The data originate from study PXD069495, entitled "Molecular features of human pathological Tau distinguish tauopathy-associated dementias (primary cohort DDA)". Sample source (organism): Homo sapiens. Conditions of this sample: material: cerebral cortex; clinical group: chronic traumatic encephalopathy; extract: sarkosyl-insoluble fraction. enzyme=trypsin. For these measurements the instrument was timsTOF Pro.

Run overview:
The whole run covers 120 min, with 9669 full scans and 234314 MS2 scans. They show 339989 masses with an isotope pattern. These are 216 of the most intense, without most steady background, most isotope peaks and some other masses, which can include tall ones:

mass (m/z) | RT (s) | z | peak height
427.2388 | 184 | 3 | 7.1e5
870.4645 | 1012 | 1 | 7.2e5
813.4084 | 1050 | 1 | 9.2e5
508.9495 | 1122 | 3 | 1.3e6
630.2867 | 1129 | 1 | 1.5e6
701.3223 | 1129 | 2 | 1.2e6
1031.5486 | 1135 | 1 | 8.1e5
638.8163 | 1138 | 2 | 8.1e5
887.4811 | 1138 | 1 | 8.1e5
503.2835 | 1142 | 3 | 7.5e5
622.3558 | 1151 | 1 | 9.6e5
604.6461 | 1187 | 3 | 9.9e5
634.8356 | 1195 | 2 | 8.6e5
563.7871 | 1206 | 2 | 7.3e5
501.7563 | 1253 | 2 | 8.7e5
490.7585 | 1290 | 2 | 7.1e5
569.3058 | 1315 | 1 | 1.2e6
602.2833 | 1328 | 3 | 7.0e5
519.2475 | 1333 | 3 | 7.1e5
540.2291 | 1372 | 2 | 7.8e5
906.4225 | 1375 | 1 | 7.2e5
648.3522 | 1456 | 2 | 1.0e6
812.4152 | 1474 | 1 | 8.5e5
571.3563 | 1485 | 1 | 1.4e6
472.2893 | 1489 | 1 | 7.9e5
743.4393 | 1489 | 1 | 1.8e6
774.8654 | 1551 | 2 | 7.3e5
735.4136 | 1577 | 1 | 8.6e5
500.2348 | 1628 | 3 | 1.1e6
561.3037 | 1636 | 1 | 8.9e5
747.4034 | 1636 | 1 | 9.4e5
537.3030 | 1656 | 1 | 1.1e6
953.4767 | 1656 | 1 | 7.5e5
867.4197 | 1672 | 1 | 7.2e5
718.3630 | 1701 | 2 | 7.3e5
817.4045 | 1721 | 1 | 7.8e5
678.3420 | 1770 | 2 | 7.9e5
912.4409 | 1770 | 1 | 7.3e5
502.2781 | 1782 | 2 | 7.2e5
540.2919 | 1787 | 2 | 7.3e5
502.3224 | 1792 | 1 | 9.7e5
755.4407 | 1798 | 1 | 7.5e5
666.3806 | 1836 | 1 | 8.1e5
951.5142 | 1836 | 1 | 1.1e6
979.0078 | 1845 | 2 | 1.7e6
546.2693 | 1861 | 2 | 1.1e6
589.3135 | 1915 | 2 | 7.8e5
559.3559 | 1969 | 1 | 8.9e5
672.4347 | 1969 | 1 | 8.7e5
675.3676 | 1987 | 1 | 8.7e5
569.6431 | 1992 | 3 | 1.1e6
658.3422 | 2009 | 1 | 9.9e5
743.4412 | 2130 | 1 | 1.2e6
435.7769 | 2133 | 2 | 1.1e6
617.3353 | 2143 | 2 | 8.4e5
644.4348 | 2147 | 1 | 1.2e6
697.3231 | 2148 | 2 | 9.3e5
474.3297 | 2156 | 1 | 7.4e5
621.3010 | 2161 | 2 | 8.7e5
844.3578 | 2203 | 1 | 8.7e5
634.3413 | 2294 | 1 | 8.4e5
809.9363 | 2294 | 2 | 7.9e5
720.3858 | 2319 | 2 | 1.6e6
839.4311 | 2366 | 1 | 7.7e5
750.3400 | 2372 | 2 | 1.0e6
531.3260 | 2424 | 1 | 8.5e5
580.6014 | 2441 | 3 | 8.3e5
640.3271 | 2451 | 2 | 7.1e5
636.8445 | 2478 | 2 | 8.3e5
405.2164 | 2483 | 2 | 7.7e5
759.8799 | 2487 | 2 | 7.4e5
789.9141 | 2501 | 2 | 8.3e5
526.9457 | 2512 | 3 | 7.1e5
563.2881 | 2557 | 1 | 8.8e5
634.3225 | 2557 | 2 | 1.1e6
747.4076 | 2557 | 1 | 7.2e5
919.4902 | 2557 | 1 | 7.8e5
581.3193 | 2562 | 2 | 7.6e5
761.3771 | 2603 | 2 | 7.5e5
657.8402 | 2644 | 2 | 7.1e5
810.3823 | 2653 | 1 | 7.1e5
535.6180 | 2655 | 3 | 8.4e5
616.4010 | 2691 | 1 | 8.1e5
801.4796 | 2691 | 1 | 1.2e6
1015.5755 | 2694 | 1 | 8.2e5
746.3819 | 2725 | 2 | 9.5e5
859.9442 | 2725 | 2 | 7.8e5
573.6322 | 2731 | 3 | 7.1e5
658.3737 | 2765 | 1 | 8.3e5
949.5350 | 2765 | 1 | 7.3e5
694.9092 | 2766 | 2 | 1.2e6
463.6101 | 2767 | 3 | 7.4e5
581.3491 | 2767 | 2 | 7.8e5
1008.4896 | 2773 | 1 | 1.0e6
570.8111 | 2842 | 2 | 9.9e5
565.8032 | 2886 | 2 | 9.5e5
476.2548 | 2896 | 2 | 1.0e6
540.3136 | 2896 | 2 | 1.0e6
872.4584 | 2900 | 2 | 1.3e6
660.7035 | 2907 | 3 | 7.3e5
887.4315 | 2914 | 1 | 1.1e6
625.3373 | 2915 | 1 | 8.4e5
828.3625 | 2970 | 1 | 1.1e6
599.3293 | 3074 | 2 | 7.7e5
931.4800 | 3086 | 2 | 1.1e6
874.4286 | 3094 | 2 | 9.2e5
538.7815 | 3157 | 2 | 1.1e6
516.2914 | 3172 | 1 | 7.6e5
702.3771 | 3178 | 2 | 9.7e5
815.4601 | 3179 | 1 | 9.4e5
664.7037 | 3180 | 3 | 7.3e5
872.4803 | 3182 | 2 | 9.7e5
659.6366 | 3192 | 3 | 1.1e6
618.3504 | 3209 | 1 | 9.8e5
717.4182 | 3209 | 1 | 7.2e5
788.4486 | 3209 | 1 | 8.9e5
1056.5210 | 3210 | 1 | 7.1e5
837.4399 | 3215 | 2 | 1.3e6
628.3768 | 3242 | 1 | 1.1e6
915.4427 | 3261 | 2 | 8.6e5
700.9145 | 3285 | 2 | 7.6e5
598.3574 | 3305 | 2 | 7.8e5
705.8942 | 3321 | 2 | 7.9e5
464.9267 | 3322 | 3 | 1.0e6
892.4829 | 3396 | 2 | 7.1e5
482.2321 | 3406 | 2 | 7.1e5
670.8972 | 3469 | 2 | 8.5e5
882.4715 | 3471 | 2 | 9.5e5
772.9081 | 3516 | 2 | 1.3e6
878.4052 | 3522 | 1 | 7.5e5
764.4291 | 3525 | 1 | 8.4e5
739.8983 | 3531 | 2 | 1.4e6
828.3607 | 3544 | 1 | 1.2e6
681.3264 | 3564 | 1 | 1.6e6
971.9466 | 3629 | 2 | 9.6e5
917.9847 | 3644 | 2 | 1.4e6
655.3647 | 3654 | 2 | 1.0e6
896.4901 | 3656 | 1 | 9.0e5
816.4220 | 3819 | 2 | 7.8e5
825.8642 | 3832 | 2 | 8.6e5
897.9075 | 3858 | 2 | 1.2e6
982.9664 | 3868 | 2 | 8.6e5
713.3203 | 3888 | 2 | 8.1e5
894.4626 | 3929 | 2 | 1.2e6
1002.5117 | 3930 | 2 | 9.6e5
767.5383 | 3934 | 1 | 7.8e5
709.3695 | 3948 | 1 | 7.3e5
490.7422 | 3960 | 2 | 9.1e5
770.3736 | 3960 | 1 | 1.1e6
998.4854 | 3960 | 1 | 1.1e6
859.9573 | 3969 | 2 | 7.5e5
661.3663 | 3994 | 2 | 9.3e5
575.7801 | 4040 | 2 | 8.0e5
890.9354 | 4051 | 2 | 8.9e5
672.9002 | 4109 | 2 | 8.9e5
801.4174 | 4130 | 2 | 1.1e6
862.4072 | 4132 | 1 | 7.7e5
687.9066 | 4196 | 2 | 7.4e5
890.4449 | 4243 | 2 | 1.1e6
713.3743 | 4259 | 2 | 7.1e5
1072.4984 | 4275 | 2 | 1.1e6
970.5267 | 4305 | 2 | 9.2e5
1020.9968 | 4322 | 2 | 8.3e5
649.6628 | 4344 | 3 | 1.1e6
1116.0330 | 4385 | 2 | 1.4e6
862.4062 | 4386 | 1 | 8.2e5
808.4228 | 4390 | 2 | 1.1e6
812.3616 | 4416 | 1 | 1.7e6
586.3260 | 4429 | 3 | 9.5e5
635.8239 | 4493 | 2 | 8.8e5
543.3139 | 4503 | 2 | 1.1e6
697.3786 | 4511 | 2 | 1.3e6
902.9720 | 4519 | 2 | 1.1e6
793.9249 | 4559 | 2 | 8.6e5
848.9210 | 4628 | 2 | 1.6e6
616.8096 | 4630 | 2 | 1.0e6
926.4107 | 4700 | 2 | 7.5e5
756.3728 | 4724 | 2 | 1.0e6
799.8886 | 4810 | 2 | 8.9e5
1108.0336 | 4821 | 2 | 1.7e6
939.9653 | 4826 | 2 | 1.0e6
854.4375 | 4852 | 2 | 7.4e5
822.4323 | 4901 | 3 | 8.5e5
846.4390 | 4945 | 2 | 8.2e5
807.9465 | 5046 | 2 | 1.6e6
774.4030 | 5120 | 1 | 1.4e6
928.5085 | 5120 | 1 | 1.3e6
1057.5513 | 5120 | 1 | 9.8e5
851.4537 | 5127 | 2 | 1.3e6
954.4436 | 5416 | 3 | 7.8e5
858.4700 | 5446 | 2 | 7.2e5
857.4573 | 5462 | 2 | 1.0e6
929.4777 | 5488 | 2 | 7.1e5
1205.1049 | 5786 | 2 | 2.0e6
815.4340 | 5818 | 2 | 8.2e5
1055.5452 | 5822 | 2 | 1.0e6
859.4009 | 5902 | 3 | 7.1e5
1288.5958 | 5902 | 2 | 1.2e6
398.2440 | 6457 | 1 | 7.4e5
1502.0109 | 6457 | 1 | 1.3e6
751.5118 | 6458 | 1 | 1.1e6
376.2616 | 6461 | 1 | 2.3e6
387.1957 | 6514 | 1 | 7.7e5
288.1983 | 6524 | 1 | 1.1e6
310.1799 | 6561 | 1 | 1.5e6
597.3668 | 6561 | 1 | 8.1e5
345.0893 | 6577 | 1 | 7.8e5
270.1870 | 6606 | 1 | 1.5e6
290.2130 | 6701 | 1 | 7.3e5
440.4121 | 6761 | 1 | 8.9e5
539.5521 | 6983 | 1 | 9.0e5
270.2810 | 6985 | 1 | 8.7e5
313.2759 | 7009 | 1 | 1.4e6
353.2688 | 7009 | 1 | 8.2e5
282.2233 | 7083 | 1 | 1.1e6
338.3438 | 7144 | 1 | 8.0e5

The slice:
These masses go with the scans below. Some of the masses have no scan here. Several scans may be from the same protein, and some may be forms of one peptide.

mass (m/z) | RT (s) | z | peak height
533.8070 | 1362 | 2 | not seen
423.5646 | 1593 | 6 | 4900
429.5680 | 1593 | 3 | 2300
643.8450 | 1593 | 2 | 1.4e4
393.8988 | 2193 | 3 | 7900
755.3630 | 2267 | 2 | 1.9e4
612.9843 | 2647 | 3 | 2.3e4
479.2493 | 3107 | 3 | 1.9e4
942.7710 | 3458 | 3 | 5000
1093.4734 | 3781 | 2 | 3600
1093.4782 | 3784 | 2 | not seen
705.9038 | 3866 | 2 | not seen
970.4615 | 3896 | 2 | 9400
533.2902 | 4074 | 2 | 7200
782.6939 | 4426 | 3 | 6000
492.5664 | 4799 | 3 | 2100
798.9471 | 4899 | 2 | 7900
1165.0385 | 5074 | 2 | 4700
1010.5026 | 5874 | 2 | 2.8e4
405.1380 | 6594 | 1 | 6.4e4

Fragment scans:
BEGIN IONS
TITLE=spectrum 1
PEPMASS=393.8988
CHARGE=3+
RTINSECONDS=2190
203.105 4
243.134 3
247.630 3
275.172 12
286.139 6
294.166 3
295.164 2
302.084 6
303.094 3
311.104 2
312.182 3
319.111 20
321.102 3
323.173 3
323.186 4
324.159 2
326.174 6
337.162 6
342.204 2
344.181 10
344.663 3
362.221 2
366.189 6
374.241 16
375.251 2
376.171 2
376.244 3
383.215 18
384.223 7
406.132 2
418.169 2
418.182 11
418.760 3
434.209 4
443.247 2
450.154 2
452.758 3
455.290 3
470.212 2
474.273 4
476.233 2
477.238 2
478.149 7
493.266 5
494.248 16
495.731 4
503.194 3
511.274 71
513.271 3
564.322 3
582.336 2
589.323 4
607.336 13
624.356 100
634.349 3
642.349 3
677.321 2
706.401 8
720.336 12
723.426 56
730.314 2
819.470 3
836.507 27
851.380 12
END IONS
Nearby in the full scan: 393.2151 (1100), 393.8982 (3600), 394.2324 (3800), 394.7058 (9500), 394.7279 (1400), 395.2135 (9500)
Candidate sequences: {"LTELVLQAHR": "secure"}
Ions assigned: 243.134 -> internal-EL, 247.630 -> y4-NH3++, 294.166 -> y2-H2O, 312.182 -> y2, 326.174 -> b3-H2O, 337.162 -> internal-QAH, 342.204 -> internal-ELV, 344.181 -> b3, 362.221 -> y6++, 366.189 -> y3-NH3, 383.215 -> y3, 418.760 -> y7++, 443.247 -> internal-TELV, 455.290 -> internal-ELVL, 474.273 -> y8-H2O++, 493.266 -> y4-H2O, 494.248 -> y4-NH3, 511.274 -> y4, 607.336 -> y5-NH3, 624.356 -> y5, 706.401 -> y6-NH3, 723.426 -> y6, 819.470 -> y7-NH3, 836.507 -> y7

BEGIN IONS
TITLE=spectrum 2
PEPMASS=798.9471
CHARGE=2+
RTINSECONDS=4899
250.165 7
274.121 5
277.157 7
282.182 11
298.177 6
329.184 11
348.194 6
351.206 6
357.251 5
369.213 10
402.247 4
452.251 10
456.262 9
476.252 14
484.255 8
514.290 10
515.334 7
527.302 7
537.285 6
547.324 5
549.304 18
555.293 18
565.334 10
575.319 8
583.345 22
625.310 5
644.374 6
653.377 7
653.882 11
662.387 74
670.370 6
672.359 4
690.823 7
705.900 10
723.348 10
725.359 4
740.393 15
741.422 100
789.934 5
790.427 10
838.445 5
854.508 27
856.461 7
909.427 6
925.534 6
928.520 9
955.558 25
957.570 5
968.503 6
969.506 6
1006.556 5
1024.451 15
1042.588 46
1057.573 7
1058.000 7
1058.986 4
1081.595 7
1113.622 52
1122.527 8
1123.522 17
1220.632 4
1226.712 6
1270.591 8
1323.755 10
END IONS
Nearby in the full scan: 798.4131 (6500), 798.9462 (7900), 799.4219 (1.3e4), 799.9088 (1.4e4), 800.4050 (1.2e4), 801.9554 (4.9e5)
Candidate sequences: {"WSPIASTLPELVQR": "secure"}
Ions assigned: 274.121 -> b2, 282.182 -> internal-PIA, 298.177 -> internal-SPI, 369.213 -> internal-SPIA, 402.247 -> y3, 456.262 -> a4, 484.255 -> b4, 515.334 -> y4, 537.285 -> b5-H2O, 555.293 -> b5, 583.345 -> internal-PIASTL, 644.374 -> y5, 653.377 -> y12-H2O++, 653.882 -> y12-NH3++, 662.387 -> y12++, 705.900 -> y13++, 725.359 -> b7-H2O, 741.422 -> y6, 789.934 -> parent-H2O++, 790.427 -> parent-NH3++, 838.445 -> b8-H2O, 854.508 -> y7, 856.461 -> b8, 955.558 -> y8, 1042.588 -> y9, 1113.622 -> y10, 1226.712 -> y11, 1323.755 -> y12
Probable second peptide in the scan: SIQFVDWC[+71.0371]PTGFK (2+, m/z 799.89): 329.184 -> b3, 351.206 -> y3, 452.251 -> y4, 476.252 -> b4, 549.304 -> y5, 575.319 -> b5, 723.348 -> y6, 909.427 -> y7, 1024.451 -> y8, 1123.522 -> y9, 1270.591 -> y10

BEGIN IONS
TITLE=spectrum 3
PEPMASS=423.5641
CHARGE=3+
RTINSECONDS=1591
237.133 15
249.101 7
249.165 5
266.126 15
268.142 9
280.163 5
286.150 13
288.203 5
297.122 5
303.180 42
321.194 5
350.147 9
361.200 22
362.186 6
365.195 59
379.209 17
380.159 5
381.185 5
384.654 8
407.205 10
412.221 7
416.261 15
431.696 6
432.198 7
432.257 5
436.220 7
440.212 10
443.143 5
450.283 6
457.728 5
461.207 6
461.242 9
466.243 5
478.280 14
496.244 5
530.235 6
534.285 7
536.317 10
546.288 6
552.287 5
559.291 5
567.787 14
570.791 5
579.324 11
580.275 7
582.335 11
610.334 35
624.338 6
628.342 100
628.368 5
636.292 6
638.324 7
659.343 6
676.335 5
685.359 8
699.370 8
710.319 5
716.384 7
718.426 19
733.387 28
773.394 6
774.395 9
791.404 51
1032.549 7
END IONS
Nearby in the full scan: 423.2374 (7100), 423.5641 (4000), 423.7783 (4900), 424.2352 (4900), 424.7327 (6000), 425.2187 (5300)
Candidate sequences: {"VHQLYET[-18.0106]IQR": "uncertain", "VHQLYE[-18.0106]TIQR": "outside chance"}
Ions assigned (best match): 237.133 -> b2, 266.126 -> internal-HQ, 286.150 -> y2-NH3, 303.180 -> y2, 365.195 -> b3, 379.209 -> internal-HQL, 416.261 -> y3, 450.283 -> a4, 461.242 -> b4-NH3, 478.280 -> b4, 610.334 -> y5-H2O, 628.342 -> y5, 773.394 -> y6-H2O, 791.404 -> y6, 1032.549 -> y8

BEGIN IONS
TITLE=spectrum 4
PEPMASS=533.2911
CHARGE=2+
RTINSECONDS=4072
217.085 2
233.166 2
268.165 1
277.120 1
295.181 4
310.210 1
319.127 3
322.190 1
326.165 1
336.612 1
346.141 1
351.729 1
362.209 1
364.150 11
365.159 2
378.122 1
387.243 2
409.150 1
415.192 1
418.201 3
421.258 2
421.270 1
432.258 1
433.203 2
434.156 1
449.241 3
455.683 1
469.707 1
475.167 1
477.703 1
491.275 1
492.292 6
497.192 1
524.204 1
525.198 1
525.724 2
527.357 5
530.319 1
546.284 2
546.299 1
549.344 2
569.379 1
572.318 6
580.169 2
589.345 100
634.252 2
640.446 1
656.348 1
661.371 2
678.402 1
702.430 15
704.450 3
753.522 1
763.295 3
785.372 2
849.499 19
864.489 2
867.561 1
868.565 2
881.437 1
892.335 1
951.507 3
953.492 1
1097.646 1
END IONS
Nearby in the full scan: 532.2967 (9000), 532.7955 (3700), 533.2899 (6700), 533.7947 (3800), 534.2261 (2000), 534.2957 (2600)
Candidate sequences: {"SEFIPAVFR": "secure"}
Ions assigned: 217.085 -> b2, 268.165 -> internal-PAV, 277.120 -> internal-EF, 295.181 -> y5++, 322.190 -> y2, 346.141 -> b3-H2O, 364.150 -> b3, 421.258 -> y3, 492.292 -> y4, 572.318 -> y5-NH3, 589.345 -> y5, 702.430 -> y6, 849.499 -> y7

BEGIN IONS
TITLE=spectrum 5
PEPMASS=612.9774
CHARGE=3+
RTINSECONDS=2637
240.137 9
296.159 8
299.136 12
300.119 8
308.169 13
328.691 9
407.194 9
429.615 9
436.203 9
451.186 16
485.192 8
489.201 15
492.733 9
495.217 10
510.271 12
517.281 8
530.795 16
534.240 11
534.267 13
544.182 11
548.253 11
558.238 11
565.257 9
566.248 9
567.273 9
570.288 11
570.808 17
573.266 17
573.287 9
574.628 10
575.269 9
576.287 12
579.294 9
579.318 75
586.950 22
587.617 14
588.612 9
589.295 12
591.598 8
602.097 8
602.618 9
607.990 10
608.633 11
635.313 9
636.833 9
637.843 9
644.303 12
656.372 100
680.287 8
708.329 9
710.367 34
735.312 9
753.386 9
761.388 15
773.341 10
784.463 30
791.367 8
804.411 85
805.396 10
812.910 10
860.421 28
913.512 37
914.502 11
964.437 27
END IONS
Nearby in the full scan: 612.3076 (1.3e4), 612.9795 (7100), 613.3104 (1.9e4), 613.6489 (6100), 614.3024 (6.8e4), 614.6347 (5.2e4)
Candidate sequences: {"TQSTFDPFEKPANQVK": "secure"}
Ions assigned: 299.136 -> b3-H2O, 300.119 -> b3-NH3, 328.691 -> y6++, 451.186 -> internal-STFD, 489.201 -> internal-DPFE, 530.795 -> y9++, 565.257 -> b5, 570.808 -> y10-NH3++, 579.294 -> y15+++, 579.318 -> y10++, 636.833 -> y11++, 656.372 -> y6, 680.287 -> b6, 710.367 -> y12++, 784.463 -> y7, 804.411 -> y14++, 913.512 -> y8

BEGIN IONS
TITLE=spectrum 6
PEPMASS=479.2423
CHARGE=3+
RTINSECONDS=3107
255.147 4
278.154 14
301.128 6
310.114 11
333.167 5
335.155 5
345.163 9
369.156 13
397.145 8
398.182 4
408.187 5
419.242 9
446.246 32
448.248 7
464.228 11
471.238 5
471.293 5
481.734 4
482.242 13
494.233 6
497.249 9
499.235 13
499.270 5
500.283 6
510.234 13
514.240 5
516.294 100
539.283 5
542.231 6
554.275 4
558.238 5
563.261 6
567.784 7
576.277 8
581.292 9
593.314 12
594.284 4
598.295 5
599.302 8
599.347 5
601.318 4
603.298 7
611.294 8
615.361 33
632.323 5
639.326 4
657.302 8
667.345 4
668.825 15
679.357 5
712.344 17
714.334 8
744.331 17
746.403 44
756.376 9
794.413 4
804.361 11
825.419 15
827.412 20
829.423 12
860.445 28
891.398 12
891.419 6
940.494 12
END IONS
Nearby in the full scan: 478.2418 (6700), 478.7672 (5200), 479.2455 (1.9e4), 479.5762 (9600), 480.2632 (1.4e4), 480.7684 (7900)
Candidate sequences: not identified

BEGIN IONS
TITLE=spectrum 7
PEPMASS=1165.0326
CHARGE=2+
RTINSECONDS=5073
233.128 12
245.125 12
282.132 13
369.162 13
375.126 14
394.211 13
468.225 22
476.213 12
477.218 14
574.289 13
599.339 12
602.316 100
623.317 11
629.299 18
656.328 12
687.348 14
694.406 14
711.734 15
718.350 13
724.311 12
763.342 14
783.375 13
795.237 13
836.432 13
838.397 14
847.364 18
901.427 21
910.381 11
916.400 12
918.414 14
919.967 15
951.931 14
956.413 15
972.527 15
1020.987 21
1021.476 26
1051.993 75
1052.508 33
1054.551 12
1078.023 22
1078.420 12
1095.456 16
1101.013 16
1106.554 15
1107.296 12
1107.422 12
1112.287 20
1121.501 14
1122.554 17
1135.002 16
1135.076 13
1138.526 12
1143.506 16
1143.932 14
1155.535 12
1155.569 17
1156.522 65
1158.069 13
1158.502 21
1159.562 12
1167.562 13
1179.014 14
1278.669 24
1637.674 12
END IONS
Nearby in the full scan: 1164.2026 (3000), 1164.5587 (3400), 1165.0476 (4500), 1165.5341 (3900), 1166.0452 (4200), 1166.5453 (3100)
Candidate sequences: {"[-17.0265]-QDPGTELLHC[+71.0371]ENEDLIC[+71.0371]FK": "probable"}
Ions assigned: 468.225 -> y3, 724.311 -> b7, 1051.993 -> y17++, 1052.508 -> y8

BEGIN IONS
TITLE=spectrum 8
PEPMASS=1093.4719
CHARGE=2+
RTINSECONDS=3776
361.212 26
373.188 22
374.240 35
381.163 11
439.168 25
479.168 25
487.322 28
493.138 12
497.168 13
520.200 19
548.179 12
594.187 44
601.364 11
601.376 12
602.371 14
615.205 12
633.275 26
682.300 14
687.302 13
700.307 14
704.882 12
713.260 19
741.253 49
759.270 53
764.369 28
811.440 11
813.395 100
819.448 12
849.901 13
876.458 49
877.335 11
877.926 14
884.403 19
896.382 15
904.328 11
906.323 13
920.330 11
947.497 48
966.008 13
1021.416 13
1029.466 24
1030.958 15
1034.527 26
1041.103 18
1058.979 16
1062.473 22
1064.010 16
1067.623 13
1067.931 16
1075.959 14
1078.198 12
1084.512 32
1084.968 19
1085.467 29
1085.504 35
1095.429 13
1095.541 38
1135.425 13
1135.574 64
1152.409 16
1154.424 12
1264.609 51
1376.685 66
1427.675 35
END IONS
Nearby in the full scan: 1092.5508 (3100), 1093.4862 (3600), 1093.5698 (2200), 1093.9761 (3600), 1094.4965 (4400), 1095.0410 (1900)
Candidate sequences: {"EYGM[+15.9949]DFYETSAC[+71.0371]TNLNIK": "secure"}
Ions assigned: 374.240 -> y3, 487.322 -> y4, 497.168 -> b4, 594.187 -> b5-H2O, 601.364 -> y5, 741.253 -> b6-H2O, 759.270 -> b6, 876.458 -> y7, 947.497 -> y8, 1034.527 -> y9, 1084.968 -> parent-NH3++, 1085.467 -> parent-NH3++ isotope, 1135.574 -> y10, 1152.409 -> b9, 1264.609 -> y11, 1427.675 -> y12

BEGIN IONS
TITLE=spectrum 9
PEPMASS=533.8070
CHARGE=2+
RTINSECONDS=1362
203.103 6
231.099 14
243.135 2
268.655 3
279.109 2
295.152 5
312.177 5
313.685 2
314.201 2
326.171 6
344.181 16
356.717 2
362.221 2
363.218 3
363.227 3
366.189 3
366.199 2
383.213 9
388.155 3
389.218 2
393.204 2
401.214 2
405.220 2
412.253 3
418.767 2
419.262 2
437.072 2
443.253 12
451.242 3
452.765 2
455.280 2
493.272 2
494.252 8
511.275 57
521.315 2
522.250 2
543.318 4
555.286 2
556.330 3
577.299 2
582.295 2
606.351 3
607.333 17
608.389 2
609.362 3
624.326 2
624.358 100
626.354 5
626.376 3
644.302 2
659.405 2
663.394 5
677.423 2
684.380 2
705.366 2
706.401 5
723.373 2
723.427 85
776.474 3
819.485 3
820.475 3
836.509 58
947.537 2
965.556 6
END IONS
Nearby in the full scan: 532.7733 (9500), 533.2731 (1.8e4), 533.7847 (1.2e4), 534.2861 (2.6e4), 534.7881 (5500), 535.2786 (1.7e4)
Against scan 1, the neutral mass is about 113.08 Da lighter. Recurring here: scan 1's y2, y3, y4, y5, y6, y6++, y7 and y7++. Moved by the same mass: that scan's b3 to 231.099 (b2 here).
Candidate sequences: {"TELVLQAHR": "secure"}
Ions assigned: 203.103 -> a2, 231.099 -> b2, 243.135 -> internal-EL, 295.152 -> y2-NH3, 312.177 -> y2, 326.171 -> b3-H2O, 344.181 -> b3, 362.221 -> y6++, 366.189 -> y3-NH3, 383.213 -> y3, 412.253 -> internal-VLQA, 418.767 -> y7++, 443.253 -> b4, 494.252 -> y4-NH3, 511.275 -> y4, 556.330 -> b5, 607.333 -> y5-NH3, 624.358 -> y5, 684.380 -> b6, 706.401 -> y6-NH3, 723.427 -> y6, 819.485 -> y7-NH3, 836.509 -> y7, 947.537 -> y8-H2O, 965.556 -> y8

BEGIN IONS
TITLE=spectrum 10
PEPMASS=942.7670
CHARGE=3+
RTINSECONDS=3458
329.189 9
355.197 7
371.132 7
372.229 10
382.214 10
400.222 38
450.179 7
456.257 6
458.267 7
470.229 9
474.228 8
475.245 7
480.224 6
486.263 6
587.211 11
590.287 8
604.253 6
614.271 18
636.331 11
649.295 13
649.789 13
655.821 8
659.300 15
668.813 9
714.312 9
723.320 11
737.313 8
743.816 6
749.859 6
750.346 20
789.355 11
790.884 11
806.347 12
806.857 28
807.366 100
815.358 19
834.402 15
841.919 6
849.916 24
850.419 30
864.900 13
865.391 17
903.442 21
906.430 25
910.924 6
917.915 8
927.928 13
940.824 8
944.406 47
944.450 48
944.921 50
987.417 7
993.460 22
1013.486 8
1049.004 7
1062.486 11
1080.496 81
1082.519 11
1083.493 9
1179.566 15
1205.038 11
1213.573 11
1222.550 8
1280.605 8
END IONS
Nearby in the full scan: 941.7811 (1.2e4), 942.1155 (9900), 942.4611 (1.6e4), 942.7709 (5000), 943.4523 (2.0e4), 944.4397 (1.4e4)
Candidate sequences: {"SAGLAPDC[+71.0371]EASATAETTVSSVGTC[+71.0371]EAAGK": "probable"}
Ions assigned: 382.214 -> b5-H2O, 400.222 -> b5, 475.245 -> y5, 587.211 -> internal-PDC[+71.0371]EA, 590.287 -> y12++, 649.295 -> y6, 750.346 -> y7, 789.355 -> y8-H2O, 807.366 -> y8, 906.430 -> y9, 993.460 -> y10, 1062.486 -> y11-H2O, 1080.496 -> y11, 1179.566 -> y12, 1205.038 -> y24-H2O++, 1280.605 -> y13

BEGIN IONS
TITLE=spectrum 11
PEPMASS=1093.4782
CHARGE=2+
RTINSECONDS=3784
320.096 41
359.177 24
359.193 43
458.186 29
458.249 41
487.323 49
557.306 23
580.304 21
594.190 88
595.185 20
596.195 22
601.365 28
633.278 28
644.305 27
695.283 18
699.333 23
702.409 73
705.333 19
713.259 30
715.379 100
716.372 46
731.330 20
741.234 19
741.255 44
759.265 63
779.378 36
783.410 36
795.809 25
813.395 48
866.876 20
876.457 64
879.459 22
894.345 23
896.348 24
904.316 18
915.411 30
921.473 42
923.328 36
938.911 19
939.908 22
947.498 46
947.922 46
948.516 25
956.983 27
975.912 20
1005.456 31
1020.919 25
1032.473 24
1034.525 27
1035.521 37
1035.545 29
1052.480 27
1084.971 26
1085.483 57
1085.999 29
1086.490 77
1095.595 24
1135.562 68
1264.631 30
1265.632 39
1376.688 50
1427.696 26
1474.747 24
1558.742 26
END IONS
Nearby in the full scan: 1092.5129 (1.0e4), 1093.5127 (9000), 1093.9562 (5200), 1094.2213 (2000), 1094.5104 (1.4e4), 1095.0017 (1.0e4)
The same precursor as scan 8 and at about the same time. The peaks in common include that scan's y4, y5, y7, y8, y9, y10, y11 and y12.
Candidate sequences: {"EYGM[+15.9949]DFYETSAC[+71.0371]TNLNIK": "secure"}
Ions assigned: 487.323 -> y4, 594.190 -> b5-H2O, 601.365 -> y5, 702.409 -> y6, 705.333 -> y12-H2O++, 741.255 -> b6-H2O, 759.265 -> b6, 779.378 -> y13-NH3++, 876.457 -> y7, 904.316 -> b7-H2O, 938.911 -> y16-NH3++, 947.498 -> y8, 1034.525 -> y9, 1084.971 -> parent-NH3++, 1135.562 -> y10, 1264.631 -> y11, 1265.632 -> y11 isotope, 1427.696 -> y12

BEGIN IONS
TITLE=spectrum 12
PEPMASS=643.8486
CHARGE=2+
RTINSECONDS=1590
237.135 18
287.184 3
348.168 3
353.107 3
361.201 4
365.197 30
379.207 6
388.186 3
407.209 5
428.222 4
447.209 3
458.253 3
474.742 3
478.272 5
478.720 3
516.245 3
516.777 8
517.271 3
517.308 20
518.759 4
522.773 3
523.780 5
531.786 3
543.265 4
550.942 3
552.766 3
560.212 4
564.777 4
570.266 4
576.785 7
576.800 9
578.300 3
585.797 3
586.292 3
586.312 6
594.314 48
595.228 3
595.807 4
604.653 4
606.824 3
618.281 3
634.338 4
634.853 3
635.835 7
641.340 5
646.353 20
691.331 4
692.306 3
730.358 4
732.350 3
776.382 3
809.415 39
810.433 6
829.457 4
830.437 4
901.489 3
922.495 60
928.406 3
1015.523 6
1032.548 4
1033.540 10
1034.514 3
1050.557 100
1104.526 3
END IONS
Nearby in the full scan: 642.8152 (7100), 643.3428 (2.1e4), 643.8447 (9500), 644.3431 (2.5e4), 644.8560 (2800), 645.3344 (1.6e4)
Candidate sequences: {"VHQLYETIQR": "secure"}
Ions assigned: 237.135 -> b2, 348.168 -> b3-NH3, 365.197 -> b3, 379.207 -> internal-HQL, 478.272 -> b4, 516.777 -> y8-H2O++, 517.271 -> y8-NH3++, 517.308 -> y4, 585.797 -> y9-NH3++, 594.314 -> y9++, 641.340 -> b5, 646.353 -> y5, 809.415 -> y6, 922.495 -> y7, 1032.548 -> y8-H2O, 1033.540 -> y8-NH3, 1050.557 -> y8

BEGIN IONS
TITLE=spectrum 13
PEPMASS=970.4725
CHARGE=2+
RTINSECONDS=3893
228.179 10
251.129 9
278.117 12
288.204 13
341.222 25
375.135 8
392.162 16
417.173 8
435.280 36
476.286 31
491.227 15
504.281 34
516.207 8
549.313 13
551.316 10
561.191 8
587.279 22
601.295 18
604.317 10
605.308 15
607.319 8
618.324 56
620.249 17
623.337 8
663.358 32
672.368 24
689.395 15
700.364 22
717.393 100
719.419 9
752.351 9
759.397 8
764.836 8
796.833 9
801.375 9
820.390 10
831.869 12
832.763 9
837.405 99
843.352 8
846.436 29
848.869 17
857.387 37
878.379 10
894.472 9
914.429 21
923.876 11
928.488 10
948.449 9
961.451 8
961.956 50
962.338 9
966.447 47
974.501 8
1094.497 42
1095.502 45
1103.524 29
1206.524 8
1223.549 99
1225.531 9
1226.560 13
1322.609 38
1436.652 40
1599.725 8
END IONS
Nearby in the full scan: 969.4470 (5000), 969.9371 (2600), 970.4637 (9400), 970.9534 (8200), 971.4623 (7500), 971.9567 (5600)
Candidate sequences: {"IINYNVEQEC[+71.0371]NNFLR": "secure"}
Ions assigned: 288.204 -> y2, 341.222 -> b3, 476.286 -> a4, 491.227 -> internal-NYNV, 504.281 -> b4, 549.313 -> y4, 601.295 -> b5-NH3, 618.324 -> b5, 663.358 -> y5, 689.395 -> a6, 700.364 -> b6-NH3, 717.393 -> b6, 837.405 -> y6, 846.436 -> b7, 848.869 -> y13-NH3++, 857.387 -> y13++, 961.956 -> parent-NH3++, 966.447 -> y7, 974.501 -> b8, 1094.497 -> y8, 1095.502 -> y8 isotope, 1103.524 -> b9, 1206.524 -> y9-NH3, 1223.549 -> y9, 1322.609 -> y10, 1436.652 -> y11, 1599.725 -> y12

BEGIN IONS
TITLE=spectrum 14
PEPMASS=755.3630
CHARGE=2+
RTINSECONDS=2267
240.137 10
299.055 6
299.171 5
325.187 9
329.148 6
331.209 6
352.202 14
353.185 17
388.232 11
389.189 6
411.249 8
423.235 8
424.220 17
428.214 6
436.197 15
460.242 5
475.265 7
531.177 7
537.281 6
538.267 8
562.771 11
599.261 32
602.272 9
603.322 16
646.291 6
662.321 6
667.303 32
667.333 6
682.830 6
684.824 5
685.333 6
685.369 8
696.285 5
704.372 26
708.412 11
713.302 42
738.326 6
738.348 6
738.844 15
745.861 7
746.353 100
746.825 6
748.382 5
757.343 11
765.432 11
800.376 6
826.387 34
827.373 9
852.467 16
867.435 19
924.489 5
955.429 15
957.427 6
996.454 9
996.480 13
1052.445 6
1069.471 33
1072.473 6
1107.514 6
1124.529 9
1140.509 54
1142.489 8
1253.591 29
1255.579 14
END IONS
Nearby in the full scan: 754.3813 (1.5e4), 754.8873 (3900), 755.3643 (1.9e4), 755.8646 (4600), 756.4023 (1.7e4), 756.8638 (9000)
Candidate sequences: {"QQIANELNYSC[+71.0371]R": "secure"}
Ions assigned: 299.171 -> internal-IAN, 353.185 -> b3-NH3, 423.235 -> b4-H2O, 424.220 -> b4-NH3, 428.214 -> internal-IANE, 436.197 -> y3, 537.281 -> b5-H2O, 599.261 -> y4, 667.303 -> b6-NH3, 713.302 -> y5, 746.353 -> parent-H2O++, 826.387 -> y6, 955.429 -> y7, 1052.445 -> y8-NH3, 1069.471 -> y8, 1140.509 -> y9, 1253.591 -> y10

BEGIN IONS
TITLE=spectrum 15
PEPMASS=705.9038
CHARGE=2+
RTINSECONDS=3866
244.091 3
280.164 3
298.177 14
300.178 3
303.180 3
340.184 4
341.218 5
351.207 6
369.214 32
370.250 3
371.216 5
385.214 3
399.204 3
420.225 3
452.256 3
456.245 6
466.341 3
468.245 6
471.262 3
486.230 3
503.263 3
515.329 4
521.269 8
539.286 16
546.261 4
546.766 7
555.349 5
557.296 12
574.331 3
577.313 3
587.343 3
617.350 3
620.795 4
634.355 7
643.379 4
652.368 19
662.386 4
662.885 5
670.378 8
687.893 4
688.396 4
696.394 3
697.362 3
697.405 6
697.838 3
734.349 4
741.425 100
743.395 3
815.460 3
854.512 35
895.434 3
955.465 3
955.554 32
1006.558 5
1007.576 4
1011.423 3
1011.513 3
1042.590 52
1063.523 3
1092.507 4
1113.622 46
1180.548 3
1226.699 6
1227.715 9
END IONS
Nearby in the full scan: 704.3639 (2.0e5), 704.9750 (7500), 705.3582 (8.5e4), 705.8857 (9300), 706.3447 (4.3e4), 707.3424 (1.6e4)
Against scan 2, the neutral mass is about 186.09 Da lighter. The peaks in common include that scan's y4, y6, y7, y8, y9, y10, y11 and y12++. Shifted by that mass: scan 2's b4 to 298.177 (b3 here), b5 to 369.214 (b4 here), b8 to 670.378 (b7 here).
Candidate sequences: {"SPIASTLPELVQR": "secure"}
Ions assigned: 280.164 -> b3-H2O, 298.177 -> b3, 303.180 -> y2, 341.218 -> a4, 351.207 -> b4-H2O, 369.214 -> b4, 371.216 -> y6++, 385.214 -> y3-NH3, 456.245 -> b5, 515.329 -> y4, 539.286 -> b6-H2O, 557.296 -> b6, 652.368 -> b7-H2O, 662.386 -> y12++, 662.885 -> y12++ isotope, 670.378 -> b7, 741.425 -> y6, 854.512 -> y7, 955.554 -> y8, 1042.590 -> y9, 1113.622 -> y10, 1226.699 -> y11

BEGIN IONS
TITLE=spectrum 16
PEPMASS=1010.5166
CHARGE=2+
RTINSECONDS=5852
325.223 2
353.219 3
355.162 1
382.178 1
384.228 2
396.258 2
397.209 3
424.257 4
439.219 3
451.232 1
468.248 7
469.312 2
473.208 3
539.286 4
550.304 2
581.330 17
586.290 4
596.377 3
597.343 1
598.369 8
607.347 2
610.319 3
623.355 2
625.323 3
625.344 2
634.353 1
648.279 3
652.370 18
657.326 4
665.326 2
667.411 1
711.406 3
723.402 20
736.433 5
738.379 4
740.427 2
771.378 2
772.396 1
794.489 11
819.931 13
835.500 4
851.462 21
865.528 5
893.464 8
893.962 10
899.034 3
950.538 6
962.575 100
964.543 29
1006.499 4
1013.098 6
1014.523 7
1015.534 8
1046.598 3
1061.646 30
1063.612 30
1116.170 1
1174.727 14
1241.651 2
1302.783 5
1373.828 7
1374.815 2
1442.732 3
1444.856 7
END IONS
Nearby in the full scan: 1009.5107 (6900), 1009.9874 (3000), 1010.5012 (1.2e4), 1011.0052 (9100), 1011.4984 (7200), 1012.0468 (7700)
Candidate sequences: {"YAFPVSNNLPLFAFEYK": "probable"}
Ions assigned: 382.178 -> b3, 439.219 -> y3, 586.290 -> y4, 657.326 -> y5, 665.326 -> b6, 819.931 -> y14++, 893.464 -> y15++, 893.962 -> y15++ isotope, 1006.499 -> b9, 1014.523 -> y8, 1015.534 -> y8 isotope, 1241.651 -> y10, 1442.732 -> y12

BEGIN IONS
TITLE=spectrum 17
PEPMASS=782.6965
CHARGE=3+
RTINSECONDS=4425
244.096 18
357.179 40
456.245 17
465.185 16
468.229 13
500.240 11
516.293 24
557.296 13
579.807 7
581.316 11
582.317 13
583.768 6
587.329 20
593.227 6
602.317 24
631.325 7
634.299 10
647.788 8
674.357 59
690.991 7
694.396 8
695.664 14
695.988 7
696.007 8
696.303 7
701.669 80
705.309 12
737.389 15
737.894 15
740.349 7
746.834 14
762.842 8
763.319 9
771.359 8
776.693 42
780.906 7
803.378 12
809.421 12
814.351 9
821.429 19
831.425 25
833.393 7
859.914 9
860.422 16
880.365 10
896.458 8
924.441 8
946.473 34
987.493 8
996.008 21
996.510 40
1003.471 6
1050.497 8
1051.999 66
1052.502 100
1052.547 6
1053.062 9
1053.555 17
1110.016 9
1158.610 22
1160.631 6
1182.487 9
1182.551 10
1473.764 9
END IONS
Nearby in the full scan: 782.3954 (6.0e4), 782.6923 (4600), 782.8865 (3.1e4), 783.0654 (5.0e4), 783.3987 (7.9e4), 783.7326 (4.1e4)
Relative to scan 7, this peptide measures about 17.02 Da heavier. The peaks in common include that scan's y3, y8 and y17++.
Candidate sequences: {"QDPGTELLHC[+71.0371]ENEDLIC[+71.0371]FK": "secure"}
Ions assigned: 244.096 -> b2, 468.229 -> y3, 581.316 -> y4, 647.788 -> b11++, 694.396 -> y5, 696.303 -> b12-NH3++, 701.669 -> y17+++, 746.834 -> y11++, 776.693 -> parent-H2O+++, 803.378 -> y12++, 809.421 -> y6, 859.914 -> y13++, 860.422 -> y13++ isotope, 924.441 -> y14++, 1003.471 -> y16++, 1051.999 -> y17++, 1052.502 -> y8

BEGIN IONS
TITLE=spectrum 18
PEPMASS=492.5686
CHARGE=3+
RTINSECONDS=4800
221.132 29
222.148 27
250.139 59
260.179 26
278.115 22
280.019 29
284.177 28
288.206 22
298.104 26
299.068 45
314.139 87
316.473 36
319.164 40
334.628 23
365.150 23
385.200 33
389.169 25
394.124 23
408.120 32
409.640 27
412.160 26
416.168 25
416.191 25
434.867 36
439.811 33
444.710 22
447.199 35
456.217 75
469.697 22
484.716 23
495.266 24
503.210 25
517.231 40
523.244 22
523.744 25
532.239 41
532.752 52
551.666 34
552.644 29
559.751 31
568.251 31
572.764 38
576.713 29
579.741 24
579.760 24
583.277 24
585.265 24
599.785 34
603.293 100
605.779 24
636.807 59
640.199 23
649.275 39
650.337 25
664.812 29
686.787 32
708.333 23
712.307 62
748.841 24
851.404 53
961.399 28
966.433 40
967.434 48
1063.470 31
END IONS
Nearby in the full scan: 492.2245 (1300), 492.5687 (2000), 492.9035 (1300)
Candidate sequences: no confident match

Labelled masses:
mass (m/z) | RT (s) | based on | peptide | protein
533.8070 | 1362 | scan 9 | TELVLQAHR | RAB15
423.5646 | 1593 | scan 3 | VHQLYET[-18.0106]IQR (site uncertain) | DCTN2
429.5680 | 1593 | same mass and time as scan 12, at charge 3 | VHQLYETIQR | DCTN2
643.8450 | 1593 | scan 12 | VHQLYETIQR | DCTN2
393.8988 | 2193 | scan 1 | LTELVLQAHR | RAB15
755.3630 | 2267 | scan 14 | QQIANELNYSC[+71.0371]R | WASHC5
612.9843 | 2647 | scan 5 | TQSTFDPFEKPANQVK | CDK14
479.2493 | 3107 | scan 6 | unlabelled | -
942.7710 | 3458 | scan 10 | SAGLAPDC[+71.0371]EASATAETTVSSVGTC[+71.0371]EAAGK | HINT3
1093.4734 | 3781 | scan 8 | EYGM[+15.9949]DFYETSAC[+71.0371]TNLNIK | RAB15
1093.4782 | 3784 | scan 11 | EYGM[+15.9949]DFYETSAC[+71.0371]TNLNIK | RAB15
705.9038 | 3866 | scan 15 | SPIASTLPELVQR | DCTN2
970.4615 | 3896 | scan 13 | IINYNVEQEC[+71.0371]NNFLR | WASHC5
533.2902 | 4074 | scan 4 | SEFIPAVFR | WASHC5
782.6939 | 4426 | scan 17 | QDPGTELLHC[+71.0371]ENEDLIC[+71.0371]FK | HINT3
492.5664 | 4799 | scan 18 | unlabelled | -
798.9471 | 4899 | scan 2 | WSPIASTLPELVQR | DCTN2
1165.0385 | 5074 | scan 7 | [-17.0265]-QDPGTELLHC[+71.0371]ENEDLIC[+71.0371]FK | HINT3
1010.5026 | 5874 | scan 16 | YAFPVSNNLPLFAFEYK | MTMR2
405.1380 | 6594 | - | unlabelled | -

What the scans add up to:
- Scans 1, 8, 9 and 11: 3 peptides of Ras-related protein Rab-15 (RAB15, P59190). These scans cover residues 142-159 and 165-174 of its 212 residues.
- Scans 2, 3, 12 and 15: 3 peptides of Dynactin subunit 2 (DCTN2, Q13561). These scans cover residues 309-332 of its 401 residues.
- Scans 4, 13 and 14: 3 peptides of WASH complex subunit 5 (WASHC5, Q12768). These scans cover residues 33-41, 777-791 and 959-970 of its 1159 residues.
- Scans 7, 10 and 17: 2 peptides of Adenosine 5'-monophosphoramidase HINT3 (HINT3, Q9NQE9). These scans cover residues 9-37 and 57-75 of its 182 residues.